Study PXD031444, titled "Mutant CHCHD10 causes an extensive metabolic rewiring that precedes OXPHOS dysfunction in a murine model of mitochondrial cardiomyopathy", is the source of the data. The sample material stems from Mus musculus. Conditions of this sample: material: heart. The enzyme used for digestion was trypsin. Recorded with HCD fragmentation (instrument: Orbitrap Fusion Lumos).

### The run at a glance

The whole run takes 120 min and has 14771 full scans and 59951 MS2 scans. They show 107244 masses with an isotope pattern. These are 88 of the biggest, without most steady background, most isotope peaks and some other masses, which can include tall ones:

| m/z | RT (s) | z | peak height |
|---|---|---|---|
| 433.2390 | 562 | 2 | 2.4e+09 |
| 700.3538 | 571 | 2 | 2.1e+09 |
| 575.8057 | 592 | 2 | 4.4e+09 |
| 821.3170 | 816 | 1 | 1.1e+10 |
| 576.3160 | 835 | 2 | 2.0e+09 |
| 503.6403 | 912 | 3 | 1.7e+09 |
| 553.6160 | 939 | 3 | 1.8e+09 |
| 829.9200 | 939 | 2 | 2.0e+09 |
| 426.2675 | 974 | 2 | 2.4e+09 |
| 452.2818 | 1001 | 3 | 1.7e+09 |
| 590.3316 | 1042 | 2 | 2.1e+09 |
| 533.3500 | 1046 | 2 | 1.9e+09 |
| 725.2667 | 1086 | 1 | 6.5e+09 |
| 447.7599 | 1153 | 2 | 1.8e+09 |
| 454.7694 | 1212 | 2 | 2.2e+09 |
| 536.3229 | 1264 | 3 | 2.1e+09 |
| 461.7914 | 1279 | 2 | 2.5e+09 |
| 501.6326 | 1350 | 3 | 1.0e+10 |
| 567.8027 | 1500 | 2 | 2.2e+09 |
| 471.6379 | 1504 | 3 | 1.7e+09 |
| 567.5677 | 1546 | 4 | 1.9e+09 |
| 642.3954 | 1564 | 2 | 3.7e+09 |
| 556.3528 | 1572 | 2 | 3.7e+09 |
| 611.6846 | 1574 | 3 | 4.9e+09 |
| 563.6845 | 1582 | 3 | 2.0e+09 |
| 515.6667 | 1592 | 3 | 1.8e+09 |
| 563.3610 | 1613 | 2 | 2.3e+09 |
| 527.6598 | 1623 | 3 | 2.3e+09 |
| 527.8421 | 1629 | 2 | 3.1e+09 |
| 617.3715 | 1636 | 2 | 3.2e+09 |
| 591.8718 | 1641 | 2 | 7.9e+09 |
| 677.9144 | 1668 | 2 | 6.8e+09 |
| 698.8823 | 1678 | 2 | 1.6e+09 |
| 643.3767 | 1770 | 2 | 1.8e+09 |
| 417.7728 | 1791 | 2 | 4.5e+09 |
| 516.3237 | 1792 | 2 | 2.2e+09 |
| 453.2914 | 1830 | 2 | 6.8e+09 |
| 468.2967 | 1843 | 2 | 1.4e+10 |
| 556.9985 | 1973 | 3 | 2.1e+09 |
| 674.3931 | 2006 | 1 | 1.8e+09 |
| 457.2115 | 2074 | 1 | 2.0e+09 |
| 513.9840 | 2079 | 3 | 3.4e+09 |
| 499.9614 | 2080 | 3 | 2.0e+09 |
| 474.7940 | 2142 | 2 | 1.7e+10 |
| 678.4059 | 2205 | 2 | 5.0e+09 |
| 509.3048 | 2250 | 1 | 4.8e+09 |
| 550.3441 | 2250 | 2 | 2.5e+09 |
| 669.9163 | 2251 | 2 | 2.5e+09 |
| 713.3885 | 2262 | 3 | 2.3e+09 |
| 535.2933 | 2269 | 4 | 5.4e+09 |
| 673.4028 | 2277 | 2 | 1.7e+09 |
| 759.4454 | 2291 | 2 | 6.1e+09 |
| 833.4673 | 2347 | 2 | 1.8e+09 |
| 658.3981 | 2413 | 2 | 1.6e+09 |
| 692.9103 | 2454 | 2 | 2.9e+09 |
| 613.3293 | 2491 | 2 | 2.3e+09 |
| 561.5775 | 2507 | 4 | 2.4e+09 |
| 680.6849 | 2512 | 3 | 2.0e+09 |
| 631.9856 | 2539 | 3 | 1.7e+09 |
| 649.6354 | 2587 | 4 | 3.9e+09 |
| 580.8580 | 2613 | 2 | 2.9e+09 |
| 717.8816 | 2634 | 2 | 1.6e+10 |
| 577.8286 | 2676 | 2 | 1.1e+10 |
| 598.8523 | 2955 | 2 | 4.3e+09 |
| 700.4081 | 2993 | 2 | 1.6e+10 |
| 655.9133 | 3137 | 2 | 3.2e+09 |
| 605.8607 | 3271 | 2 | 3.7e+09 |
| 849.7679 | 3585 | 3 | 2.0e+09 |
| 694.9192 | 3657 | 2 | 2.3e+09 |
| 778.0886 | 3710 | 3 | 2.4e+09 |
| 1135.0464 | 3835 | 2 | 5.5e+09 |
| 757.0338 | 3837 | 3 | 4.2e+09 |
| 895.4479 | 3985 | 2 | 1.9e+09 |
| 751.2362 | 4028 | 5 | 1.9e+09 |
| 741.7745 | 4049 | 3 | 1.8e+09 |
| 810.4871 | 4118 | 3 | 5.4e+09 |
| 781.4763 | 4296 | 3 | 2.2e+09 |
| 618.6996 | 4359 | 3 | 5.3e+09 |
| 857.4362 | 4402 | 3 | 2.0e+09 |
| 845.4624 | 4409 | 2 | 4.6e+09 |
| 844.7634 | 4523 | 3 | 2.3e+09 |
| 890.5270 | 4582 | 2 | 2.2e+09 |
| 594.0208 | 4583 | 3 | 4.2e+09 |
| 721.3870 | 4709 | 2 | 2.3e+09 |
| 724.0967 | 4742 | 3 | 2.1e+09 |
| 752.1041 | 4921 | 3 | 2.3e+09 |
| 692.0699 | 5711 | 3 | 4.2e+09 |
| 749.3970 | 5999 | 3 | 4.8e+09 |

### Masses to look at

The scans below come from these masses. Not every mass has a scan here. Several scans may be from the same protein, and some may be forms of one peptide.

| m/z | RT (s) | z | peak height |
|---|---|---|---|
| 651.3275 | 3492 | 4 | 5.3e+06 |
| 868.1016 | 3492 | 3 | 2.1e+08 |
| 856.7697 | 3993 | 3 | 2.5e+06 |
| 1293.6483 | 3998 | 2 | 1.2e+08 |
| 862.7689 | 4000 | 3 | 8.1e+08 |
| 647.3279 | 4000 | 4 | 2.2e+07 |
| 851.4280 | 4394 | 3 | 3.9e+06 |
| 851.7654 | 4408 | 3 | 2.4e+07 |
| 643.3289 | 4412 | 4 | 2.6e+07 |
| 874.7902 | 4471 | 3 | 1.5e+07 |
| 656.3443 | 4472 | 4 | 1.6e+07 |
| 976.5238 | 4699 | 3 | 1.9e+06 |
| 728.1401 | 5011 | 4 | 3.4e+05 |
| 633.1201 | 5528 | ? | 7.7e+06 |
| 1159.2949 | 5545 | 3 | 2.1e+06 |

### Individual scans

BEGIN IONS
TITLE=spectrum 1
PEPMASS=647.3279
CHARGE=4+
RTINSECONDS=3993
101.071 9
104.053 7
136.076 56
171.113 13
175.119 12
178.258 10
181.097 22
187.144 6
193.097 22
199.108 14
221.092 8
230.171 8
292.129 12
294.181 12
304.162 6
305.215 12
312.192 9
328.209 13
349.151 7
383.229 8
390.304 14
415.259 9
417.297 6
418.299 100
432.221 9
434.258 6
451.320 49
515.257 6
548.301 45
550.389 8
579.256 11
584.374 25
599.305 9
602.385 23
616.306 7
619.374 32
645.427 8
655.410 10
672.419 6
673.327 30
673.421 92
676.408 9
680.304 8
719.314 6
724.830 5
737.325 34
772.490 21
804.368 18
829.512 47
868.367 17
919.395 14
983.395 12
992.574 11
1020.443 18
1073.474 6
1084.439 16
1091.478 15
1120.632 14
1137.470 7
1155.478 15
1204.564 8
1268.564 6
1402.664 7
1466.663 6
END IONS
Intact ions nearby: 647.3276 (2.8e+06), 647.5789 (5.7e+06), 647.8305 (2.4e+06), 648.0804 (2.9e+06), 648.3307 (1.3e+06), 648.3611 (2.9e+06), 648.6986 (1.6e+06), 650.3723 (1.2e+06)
Fragment assignments: 175.119 -> y(1) +R; 304.162 -> y(2) +E; 432.221 -> y(3) +Q; 579.256 -> y(4) +M[Oxidation]; 680.304 -> y(5) +T; 737.325 -> y(6) +G; 868.367 -> y(7) +M; 983.395 -> y(8) +D; 1084.439 -> y(9) +T; 1155.478 -> y(10) +A; 1268.564 -> y(11) +L; 1466.663 -> y(13) +PT; 418.299 -> b(1) +[TMTpro]-I; 602.385 -> b(3) +PS; 673.421 -> b(4) +A; 772.490 -> b(5) +V; 829.512 -> b(6) +G; 992.574 -> b(7) +Y; 1120.632 -> b(8) +Q; 515.257 -> y(4)-CH4SO; 616.306 -> y(5)-CH4SO; 673.327 -> y(6)-CH4SO; 719.314 -> y(6)-H2O; 804.368 -> y(7)-CH4SO; 919.395 -> y(8)-CH4SO; 1020.443 -> y(9)-CH4SO; 1091.478 -> y(10)-CH4SO; 1137.470 -> y(10)-H2O; 1204.564 -> y(11)-CH4SO; 1402.664 -> y(13)-CH4SO; 724.830 -> y(13)-H2O²⁺; 584.374 -> b(3)-H2O; 655.410 -> b(4)-H2O; 390.304 -> a(1); 645.427 -> a(4); 171.113 -> internal AV; 181.097 -> internal PT-H2O; 193.097 -> internal GY-CO; 199.108 -> internal PT; 221.092 -> internal GY; 292.129 -> internal YQ; 294.181 -> internal PTL-H2O; 312.192 -> internal PTL; 349.151 -> internal GYQ; 383.229 -> internal PTLA; 599.305 -> internal PTLATD; 101.071 -> immonium Q; 104.053 -> immonium M; 136.076 -> immonium Y; 305.215 -> tag ion
Candidate peptides: {"[TMTpro]-IPSAVGYQPTLATDMGTM[Oxidation]QER": "99%"}

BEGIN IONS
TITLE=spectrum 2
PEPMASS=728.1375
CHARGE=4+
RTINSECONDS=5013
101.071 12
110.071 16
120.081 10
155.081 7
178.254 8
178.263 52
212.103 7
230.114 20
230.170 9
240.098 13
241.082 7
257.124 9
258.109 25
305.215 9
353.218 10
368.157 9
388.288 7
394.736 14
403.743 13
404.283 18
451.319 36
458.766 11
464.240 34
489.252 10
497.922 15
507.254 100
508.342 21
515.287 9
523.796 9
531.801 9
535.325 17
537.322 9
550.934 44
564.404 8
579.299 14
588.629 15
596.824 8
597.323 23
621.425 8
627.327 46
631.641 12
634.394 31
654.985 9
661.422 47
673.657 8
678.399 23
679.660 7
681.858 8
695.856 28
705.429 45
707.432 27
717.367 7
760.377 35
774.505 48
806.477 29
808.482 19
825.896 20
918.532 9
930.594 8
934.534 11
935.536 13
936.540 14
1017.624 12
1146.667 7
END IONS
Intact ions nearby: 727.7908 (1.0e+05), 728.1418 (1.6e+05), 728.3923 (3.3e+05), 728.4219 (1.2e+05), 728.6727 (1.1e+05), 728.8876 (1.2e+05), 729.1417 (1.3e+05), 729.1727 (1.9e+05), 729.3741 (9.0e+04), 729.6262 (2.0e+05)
Fragment assignments: 451.319 -> y(1) +K[TMTpro]; 564.404 -> y(2) +L; 661.422 -> y(3) +N[Ammonia-loss]; 774.505 -> y(4) +I; 930.594 -> y(6) +GV; 1017.624 -> y(7) +S; 1146.667 -> y(8) +E; 489.252 -> b(6)²⁺; 627.327 -> b(8)²⁺ +LY; 695.856 -> b(9)²⁺ +H; 464.240 -> b(9)³⁺; 760.377 -> b(10)²⁺ +E; 507.254 -> b(10)³⁺; 825.896 -> b(11)²⁺ +M; 550.934 -> b(11)³⁺; 588.629 -> b(12)³⁺ +I; 631.641 -> b(13)³⁺ +E; 679.660 -> b(15)³⁺ +SG; 110.071 -> immonium H; 305.215 -> tag ion
Candidate peptides: {"[TMTpro]-TREGNDLYHEMIESGVIN[Ammonia-loss]LK[TMTpro]": "75%", "other": "25%"}

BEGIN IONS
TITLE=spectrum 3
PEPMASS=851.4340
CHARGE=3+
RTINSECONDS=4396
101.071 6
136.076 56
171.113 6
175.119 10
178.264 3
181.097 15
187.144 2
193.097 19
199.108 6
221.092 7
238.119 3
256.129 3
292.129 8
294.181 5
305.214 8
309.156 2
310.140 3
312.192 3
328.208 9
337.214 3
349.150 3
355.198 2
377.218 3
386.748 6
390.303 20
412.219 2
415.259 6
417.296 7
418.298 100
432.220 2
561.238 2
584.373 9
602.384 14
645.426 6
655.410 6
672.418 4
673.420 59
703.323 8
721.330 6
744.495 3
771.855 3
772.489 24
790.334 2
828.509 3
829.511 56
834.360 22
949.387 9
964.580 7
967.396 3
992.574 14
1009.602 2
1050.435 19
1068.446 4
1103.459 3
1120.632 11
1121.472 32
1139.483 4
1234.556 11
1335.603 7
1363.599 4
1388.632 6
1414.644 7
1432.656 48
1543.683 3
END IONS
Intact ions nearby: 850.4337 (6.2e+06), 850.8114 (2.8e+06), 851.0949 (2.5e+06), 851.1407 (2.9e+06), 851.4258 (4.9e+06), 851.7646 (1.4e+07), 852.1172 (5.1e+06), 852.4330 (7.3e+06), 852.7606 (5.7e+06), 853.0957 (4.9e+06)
Fragment assignments: no ion series assigned
Candidate peptides: unknown

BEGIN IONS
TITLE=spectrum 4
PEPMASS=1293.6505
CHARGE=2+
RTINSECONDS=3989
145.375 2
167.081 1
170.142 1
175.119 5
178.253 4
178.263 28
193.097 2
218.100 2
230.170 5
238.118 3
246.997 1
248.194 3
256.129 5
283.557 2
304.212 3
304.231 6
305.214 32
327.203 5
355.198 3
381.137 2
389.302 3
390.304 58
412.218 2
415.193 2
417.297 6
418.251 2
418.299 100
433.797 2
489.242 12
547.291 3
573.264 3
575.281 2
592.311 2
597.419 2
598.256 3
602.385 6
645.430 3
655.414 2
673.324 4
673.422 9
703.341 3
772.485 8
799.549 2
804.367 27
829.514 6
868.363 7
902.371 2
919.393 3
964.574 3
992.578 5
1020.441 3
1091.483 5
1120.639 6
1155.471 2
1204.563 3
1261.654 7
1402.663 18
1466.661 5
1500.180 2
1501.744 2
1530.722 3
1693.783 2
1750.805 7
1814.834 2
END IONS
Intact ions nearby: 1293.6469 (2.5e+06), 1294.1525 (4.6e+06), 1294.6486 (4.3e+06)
Same neutral mass as scan 1, in a different charge state and at about the same time. A modification may sit on another residue here, which would move the fragments between the two sites. Recurring here: scan 1's b(5), b(6), b(7), b(8), y(1), y(7), y(10) and y(13).
Fragment assignments: 175.119 -> y(1) +R; 868.363 -> y(7); 1155.471 -> y(10) +ATD; 1466.661 -> y(13) +PTL; 1814.834 -> y(16) +GYQ; 418.299 -> b(1) +[TMTpro]-I; 602.385 -> b(3) +PS; 673.422 -> b(4) +A; 772.485 -> b(5) +V; 829.514 -> b(6) +G; 992.578 -> b(7) +Y; 1120.639 -> b(8) +Q; 415.193 -> y(3)-NH3; 804.367 -> y(7)-CH4SO; 919.393 -> y(8)-CH4SO; 1020.441 -> y(9)-CH4SO; 1091.483 -> y(10)-CH4SO; 1204.563 -> y(11)-CH4SO; 1402.663 -> y(13)-CH4SO; 1530.722 -> y(14)-CH4SO; 1693.783 -> y(15)-CH4SO; 1750.805 -> y(16)-CH4SO; 655.414 -> b(4)-H2O; 390.304 -> a(1); 645.430 -> a(4); 964.574 -> a(7); 1261.654 -> prec-CH4SO²⁺; 238.118 -> internal PSA-H2O; 256.129 -> internal PSA; 355.198 -> internal PSAV; 412.218 -> internal PSAVG; 575.281 -> internal PSAVGY; 305.214 -> tag ion
Candidate peptides: {"[TMTpro]-IPSAVGYQPTLATDM[Oxidation]GTMQER": "55%", "[TMTpro]-IPSAVGYQPTLATDMGTM[Oxidation]QER": "45%"}
These differ only in where the modification sits.

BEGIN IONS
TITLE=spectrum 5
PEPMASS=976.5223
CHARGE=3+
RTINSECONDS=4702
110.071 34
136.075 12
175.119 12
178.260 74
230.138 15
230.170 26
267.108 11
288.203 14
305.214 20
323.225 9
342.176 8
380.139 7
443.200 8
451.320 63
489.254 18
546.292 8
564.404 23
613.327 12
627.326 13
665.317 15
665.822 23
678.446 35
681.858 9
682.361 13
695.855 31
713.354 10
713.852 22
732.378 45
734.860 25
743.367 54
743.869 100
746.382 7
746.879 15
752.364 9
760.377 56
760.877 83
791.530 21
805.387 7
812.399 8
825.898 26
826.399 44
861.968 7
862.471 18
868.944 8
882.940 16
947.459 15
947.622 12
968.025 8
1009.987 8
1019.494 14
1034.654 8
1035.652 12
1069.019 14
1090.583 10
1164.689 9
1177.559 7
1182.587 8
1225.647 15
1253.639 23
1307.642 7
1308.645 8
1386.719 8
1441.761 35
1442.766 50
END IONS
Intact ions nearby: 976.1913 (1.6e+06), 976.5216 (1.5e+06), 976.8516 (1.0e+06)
Fragment assignments: no ion series assigned
Candidate peptides: no confident match

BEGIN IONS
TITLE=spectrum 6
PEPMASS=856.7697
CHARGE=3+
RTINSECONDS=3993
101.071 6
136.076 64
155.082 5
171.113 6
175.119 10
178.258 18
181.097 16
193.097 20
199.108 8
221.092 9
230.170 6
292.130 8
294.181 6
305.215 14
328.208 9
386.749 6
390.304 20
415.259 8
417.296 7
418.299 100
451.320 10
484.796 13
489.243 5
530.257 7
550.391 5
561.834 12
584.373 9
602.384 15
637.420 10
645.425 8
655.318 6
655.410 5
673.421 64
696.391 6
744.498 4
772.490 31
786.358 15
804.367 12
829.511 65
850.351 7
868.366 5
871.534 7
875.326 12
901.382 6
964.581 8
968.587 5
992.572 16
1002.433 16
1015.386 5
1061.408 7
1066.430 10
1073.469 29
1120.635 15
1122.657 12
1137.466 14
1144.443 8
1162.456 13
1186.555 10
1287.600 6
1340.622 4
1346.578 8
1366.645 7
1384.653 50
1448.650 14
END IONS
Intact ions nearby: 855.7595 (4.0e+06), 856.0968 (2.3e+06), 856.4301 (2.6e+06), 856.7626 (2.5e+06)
Fragment assignments: 175.119 -> y(1) +R; 868.366 -> y(7); 1066.430 -> y(9) +TD[Dehydrated]; 1137.466 -> y(10) +A; 1448.650 -> y(13) +PTL; 418.299 -> b(1) +[TMTpro]-I; 602.384 -> b(3) +PS; 673.421 -> b(4) +A; 772.490 -> b(5) +V; 829.511 -> b(6) +G; 992.572 -> b(7) +Y; 1120.635 -> b(8) +Q; 804.367 -> y(7)-CH4SO; 850.351 -> y(7)-H2O; 901.382 -> y(8)-CH4SO; 1002.433 -> y(9)-CH4SO; 1073.469 -> y(10)-CH4SO; 1186.555 -> y(11)-CH4SO; 1287.600 -> y(12)-CH4SO; 1384.653 -> y(13)-CH4SO; 584.373 -> b(3)-H2O; 655.410 -> b(4)-H2O; 390.304 -> a(1); 645.425 -> a(4); 744.498 -> a(5); 964.581 -> a(7); 171.113 -> internal AV; 181.097 -> internal PT-H2O; 193.097 -> internal GY-CO; 199.108 -> internal PT; 221.092 -> internal GY; 292.130 -> internal YQ; 101.071 -> immonium Q; 136.076 -> immonium Y; 305.215 -> tag ion
Candidate peptides: {"[TMTpro]-IPSAVGYQPTLATD[Dehydrated]MGTM[Oxidation]QER": "30%", "[TMTpro]-IPSAVGYQPTLAT[Dehydrated]DMGTM[Oxidation]QER": "30%", "[TMTpro]-IPSAVGYQPTLATDM[Oxidation]GT[Dehydrated]MQER": "10%", "[TMTpro]-IPSAVGYQPTLATDMGT[Dehydrated]M[Oxidation]QER": "10%", "other": "20%"}
These differ only in where the modification sits.

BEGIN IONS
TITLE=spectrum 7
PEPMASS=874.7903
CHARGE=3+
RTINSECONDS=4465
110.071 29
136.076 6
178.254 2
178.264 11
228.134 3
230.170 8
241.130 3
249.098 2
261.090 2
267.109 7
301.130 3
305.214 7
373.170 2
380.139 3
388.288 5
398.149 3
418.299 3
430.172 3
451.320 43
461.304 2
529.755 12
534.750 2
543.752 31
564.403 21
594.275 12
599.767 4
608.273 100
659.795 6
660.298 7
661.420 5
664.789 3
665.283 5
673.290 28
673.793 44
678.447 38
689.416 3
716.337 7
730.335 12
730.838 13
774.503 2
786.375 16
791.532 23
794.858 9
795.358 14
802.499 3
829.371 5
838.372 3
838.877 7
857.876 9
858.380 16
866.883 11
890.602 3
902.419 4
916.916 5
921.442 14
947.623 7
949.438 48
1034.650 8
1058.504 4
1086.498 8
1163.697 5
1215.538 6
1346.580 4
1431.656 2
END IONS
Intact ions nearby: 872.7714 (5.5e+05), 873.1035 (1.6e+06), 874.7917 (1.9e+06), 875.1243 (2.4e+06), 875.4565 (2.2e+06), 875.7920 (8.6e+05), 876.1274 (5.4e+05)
Fragment assignments: 451.320 -> y(1) +K[TMTpro]; 564.403 -> y(2) +L; 678.447 -> y(3) +N; 791.532 -> y(4) +I; 890.602 -> y(5) +V; 947.623 -> y(6) +G; 1034.650 -> y(7) +S; 1163.697 -> y(8) +E; 673.290 -> b(6); 786.375 -> b(7) +L; 949.438 -> b(8) +Y; 1086.498 -> b(9) +H; 543.752 -> b(9)²⁺; 1215.538 -> b(10) +E; 608.273 -> b(10)²⁺; 1346.580 -> b(11) +M; 673.793 -> b(11)²⁺; 730.335 -> b(12)²⁺ +I; 794.858 -> b(13)²⁺ +E; 838.372 -> b(14)²⁺ +S; 866.883 -> b(15)²⁺ +G; 661.420 -> y(3)-NH3; 774.503 -> y(4)-NH3; 241.130 -> b(2)-NH3; 534.750 -> b(9)-H2O²⁺; 664.789 -> b(11)-H2O²⁺; 665.283 -> b(11)-NH3²⁺; 829.371 -> b(14)-H2O²⁺; 857.876 -> b(15)-H2O²⁺; 921.442 -> a(8); 1058.504 -> a(9); 228.134 -> internal IN; 249.098 -> internal HE-H2O; 261.090 -> internal EM; 267.109 -> internal HE; 301.130 -> internal YH; 373.170 -> internal ESGV; 380.139 -> internal HEM-H2O; 398.149 -> internal HEM; 430.172 -> internal YHE; 110.071 -> immonium H; 136.076 -> immonium Y; 305.214 -> tag ion; 730.838 -> b(12)²⁺+i; 795.358 -> b(13)²⁺+i; 858.380 -> b(15)-H2O²⁺+i
Candidate peptides: {"TREGNDLYHEMIESGVINLK[TMTpro]": "99%"}

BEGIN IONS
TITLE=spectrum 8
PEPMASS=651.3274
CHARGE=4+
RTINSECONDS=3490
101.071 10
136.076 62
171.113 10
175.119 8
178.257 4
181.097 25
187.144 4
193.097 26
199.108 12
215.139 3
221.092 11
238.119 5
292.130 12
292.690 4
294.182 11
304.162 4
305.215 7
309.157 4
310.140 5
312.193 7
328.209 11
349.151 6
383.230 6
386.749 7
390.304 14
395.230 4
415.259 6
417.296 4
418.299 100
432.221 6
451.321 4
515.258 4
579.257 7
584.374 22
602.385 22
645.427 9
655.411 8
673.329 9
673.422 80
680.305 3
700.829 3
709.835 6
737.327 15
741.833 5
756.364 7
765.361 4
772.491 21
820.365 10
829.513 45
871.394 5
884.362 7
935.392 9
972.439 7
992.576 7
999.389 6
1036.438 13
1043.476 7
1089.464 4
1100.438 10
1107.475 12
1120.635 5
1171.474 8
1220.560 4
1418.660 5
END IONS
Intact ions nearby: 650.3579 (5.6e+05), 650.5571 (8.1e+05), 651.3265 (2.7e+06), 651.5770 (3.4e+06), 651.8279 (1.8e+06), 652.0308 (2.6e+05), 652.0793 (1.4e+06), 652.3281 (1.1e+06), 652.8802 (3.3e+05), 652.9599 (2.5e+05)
Against scan 1, the neutral mass is about 16.00 Da heavier. Shared peaks include that scan's b(7), b(8), y(1), y(2), y(3), y(4), y(5) and y(6). Shifted by that mass: that scan's y(7) to 884.362, y(8) to 999.389, y(9) to 1100.438, y(10) to 1171.474.
Fragment assignments: 175.119 -> y(1) +R; 304.162 -> y(2) +E; 432.221 -> y(3) +Q; 579.257 -> y(4) +M[Oxidation]; 680.305 -> y(5) +T; 737.327 -> y(6) +G; 884.362 -> y(7) +M[Oxidation]; 999.389 -> y(8) +D; 1100.438 -> y(9) +T; 1171.474 -> y(10) +A; 741.833 -> y(13)²⁺ +PTL; 418.299 -> b(1) +[TMTpro]-I; 602.385 -> b(3) +PS; 673.422 -> b(4) +A; 772.491 -> b(5) +V; 829.513 -> b(6) +G; 992.576 -> b(7) +Y; 1120.635 -> b(8) +Q; 515.258 -> y(4)-CH4SO; 673.329 -> y(6)-CH4SO; 820.365 -> y(7)-CH4SO; 935.392 -> y(8)-CH4SO; 1036.438 -> y(9)-CH4SO; 1107.475 -> y(10)-CH4SO; 1220.560 -> y(11)-CH4SO; 1418.660 -> y(13)-CH4SO; 709.835 -> y(13)-CH4SO²⁺; 584.374 -> b(3)-H2O; 655.411 -> b(4)-H2O; 390.304 -> a(1); 645.427 -> a(4); 171.113 -> internal AV; 181.097 -> internal PT-H2O; 187.144 -> internal TL-CO; 193.097 -> internal GY-CO; 199.108 -> internal PT; 215.139 -> internal TL; 221.092 -> internal GY; 292.130 -> internal YQ; 294.182 -> internal PTL-H2O; 312.193 -> internal PTL; 349.151 -> internal GYQ; 383.230 -> internal PTLA; 101.071 -> immonium Q; 136.076 -> immonium Y; 305.215 -> tag ion
Candidate peptides: {"[TMTpro]-IPSAVGYQPTLATDM[Oxidation]GTM[Oxidation]QER": "99%"}

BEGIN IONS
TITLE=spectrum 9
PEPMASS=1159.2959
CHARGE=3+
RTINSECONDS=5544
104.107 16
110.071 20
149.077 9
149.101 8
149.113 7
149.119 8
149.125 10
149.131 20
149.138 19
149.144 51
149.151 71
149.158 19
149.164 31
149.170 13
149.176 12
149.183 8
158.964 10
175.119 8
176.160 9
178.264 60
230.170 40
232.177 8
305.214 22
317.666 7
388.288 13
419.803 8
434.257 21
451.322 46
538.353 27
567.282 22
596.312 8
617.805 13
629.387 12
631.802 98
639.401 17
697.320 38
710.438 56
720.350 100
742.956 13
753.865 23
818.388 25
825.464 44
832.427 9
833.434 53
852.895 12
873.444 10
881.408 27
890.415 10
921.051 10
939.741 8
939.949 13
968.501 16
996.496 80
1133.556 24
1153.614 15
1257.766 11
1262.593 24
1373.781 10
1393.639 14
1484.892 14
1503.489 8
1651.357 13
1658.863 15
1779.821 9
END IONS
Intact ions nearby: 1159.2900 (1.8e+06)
Fragment assignments: 451.322 -> y(1) +K[TMTpro]; 538.353 -> y(2) +S; 639.401 -> y(3) +T; 710.438 -> y(4) +A; 825.464 -> y(5) +D; 1257.766 -> y(6) +K[TMTpro]; 629.387 -> y(6)²⁺; 1484.892 -> y(8) +NL; 742.956 -> y(8)²⁺; 921.051 -> y(12)²⁺; 434.257 -> b(1) +[TMTpro]-E; 720.350 -> b(4) +GND; 833.434 -> b(5) +L; 996.496 -> b(6) +Y; 1133.556 -> b(7) +H; 567.282 -> b(7)²⁺; 1262.593 -> b(8) +E; 631.802 -> b(8)²⁺; 1393.639 -> b(9) +M; 697.320 -> b(9)²⁺; 753.865 -> b(10)²⁺ +I; 818.388 -> b(11)²⁺ +E; 1779.821 -> b(13) +SG; 890.415 -> b(13)²⁺; 939.949 -> b(14)²⁺ +V; 852.895 -> b(12)-H2O²⁺; 881.408 -> b(13)-H2O²⁺; 968.501 -> a(6); 1153.614 -> prec-NH3³⁺; 110.071 -> immonium H; 305.214 -> tag ion
Candidate peptides: {"[TMTpro]-EGNDLYHEMIESGVINLK[TMTpro]DATSK[TMTpro]": "99%"}

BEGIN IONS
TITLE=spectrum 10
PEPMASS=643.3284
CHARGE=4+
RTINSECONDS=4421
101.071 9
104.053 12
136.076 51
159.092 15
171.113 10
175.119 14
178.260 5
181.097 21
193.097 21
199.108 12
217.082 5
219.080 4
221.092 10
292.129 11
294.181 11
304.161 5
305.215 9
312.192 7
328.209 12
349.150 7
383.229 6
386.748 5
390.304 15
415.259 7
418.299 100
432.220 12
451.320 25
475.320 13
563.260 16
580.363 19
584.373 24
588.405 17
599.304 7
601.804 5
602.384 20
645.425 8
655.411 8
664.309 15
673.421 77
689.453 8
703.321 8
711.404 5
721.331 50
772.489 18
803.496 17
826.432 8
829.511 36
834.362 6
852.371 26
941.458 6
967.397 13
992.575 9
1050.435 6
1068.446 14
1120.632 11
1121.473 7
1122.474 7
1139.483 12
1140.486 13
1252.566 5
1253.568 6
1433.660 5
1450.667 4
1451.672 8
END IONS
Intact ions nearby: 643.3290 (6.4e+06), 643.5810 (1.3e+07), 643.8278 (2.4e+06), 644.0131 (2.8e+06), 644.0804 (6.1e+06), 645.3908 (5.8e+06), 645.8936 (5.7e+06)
Compared with scan 1, the neutral mass is about 16.00 Da lighter. The peaks in common include scan 1's b(4), b(5), b(6), b(7), b(8), y(1), y(2) and y(3). Moved by the same mass: scan 1's y(4) to 563.260, y(5) to 664.309, y(6) to 721.331, y(7) to 852.371, y(8) to 967.397.
Fragment assignments: 175.119 -> y(1) +R; 304.161 -> y(2) +E; 432.220 -> y(3) +Q; 563.260 -> y(4) +M; 664.309 -> y(5) +T; 721.331 -> y(6) +G; 852.371 -> y(7) +M; 967.397 -> y(8) +D; 1068.446 -> y(9) +T; 1139.483 -> y(10) +A; 1252.566 -> y(11) +L; 1450.667 -> y(13) +PT; 418.299 -> b(1) +[TMTpro]-I; 602.384 -> b(3) +PS; 673.421 -> b(4) +A; 772.489 -> b(5) +V; 829.511 -> b(6) +G; 992.575 -> b(7) +Y; 1120.632 -> b(8) +Q; 703.321 -> y(6)-H2O; 834.362 -> y(7)-H2O; 1050.435 -> y(9)-H2O; 1121.473 -> y(10)-H2O; 584.373 -> b(3)-H2O; 655.411 -> b(4)-H2O; 390.304 -> a(1); 645.425 -> a(4); 171.113 -> internal AV; 181.097 -> internal PT-H2O; 193.097 -> internal GY-CO; 199.108 -> internal PT; 217.082 -> internal TD; 221.092 -> internal GY; 292.129 -> internal YQ; 294.181 -> internal PTL-H2O; 312.192 -> internal PTL; 349.150 -> internal GYQ; 383.229 -> internal PTLA; 599.304 -> internal PTLATD; 101.071 -> immonium Q; 104.053 -> immonium M; 136.076 -> immonium Y; 305.215 -> tag ion; 1122.474 -> y(10)-H2O+i; 1140.486 -> y(10)+i; 1253.568 -> y(11)+i
Candidate peptides: {"[TMTpro]-IPSAVGYQPTLATDMGTMQER": "99%"}

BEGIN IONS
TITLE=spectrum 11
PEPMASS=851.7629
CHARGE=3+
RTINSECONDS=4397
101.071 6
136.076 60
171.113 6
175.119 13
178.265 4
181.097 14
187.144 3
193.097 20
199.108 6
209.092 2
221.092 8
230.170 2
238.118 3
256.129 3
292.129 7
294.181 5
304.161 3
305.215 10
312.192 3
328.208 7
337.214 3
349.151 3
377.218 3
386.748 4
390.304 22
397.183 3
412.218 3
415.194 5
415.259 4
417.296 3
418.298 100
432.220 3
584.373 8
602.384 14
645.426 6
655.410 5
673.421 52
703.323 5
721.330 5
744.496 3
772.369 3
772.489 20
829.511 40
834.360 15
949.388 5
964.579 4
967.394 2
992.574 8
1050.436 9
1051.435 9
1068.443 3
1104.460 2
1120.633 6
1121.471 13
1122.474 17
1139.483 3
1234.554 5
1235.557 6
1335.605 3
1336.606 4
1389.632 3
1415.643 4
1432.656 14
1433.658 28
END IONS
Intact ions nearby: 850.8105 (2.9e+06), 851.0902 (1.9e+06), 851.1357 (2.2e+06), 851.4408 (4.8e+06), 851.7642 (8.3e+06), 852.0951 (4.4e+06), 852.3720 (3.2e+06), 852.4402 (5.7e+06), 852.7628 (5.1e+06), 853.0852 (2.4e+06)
Fragment assignments: no ion series assigned
Candidate peptides: no confident match

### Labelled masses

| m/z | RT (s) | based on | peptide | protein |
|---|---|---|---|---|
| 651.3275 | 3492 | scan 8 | [TMTpro]-IPSAVGYQPTLATDM[Oxidation]GTM[Oxidation]QER | Atp5f1b |
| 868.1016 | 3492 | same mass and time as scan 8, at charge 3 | [TMTpro]-IPSAVGYQPTLATDM[Oxidation]GTM[Oxidation]QER | Atp5f1b |
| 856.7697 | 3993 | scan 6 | [TMTpro]-IPSAVGYQPTLATD[Dehydrated]MGTM[Oxidation]QER (only a guess) | Atp5f1b, if the peptide is right |
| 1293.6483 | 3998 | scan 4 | [TMTpro]-IPSAVGYQPTLATDM[Oxidation]GTMQER (site uncertain) | Atp5f1b |
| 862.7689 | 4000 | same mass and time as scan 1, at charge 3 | [TMTpro]-IPSAVGYQPTLATDMGTM[Oxidation]QER | Atp5f1b |
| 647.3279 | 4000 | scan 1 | [TMTpro]-IPSAVGYQPTLATDMGTM[Oxidation]QER | Atp5f1b |
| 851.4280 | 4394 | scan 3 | not assigned | - |
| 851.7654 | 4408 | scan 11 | not assigned | - |
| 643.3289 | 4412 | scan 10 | [TMTpro]-IPSAVGYQPTLATDMGTMQER | Atp5f1b |
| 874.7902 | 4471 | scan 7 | TREGNDLYHEMIESGVINLK[TMTpro] | Atp5f1b |
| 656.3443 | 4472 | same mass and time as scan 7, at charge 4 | TREGNDLYHEMIESGVINLK[TMTpro] | Atp5f1b |
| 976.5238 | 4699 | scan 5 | not assigned | - |
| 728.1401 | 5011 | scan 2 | [TMTpro]-TREGNDLYHEMIESGVIN[Ammonia-loss]LK[TMTpro] (uncertain) | Atp5f1b, if the peptide is right |
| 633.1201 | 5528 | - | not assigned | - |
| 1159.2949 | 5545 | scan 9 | [TMTpro]-EGNDLYHEMIESGVINLK[TMTpro]DATSK[TMTpro] | Atp5f1b |

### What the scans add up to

- Scans 1, 4, 7, 8, 9 and 10: 3 peptides of ATP synthase F(1) complex catalytic subunit beta, mitochondrial (Atp5f1b, P56480). These scans cover residues 240-264 and 325-345 of its 529 residues. Scans 2 and 6 may belong here too.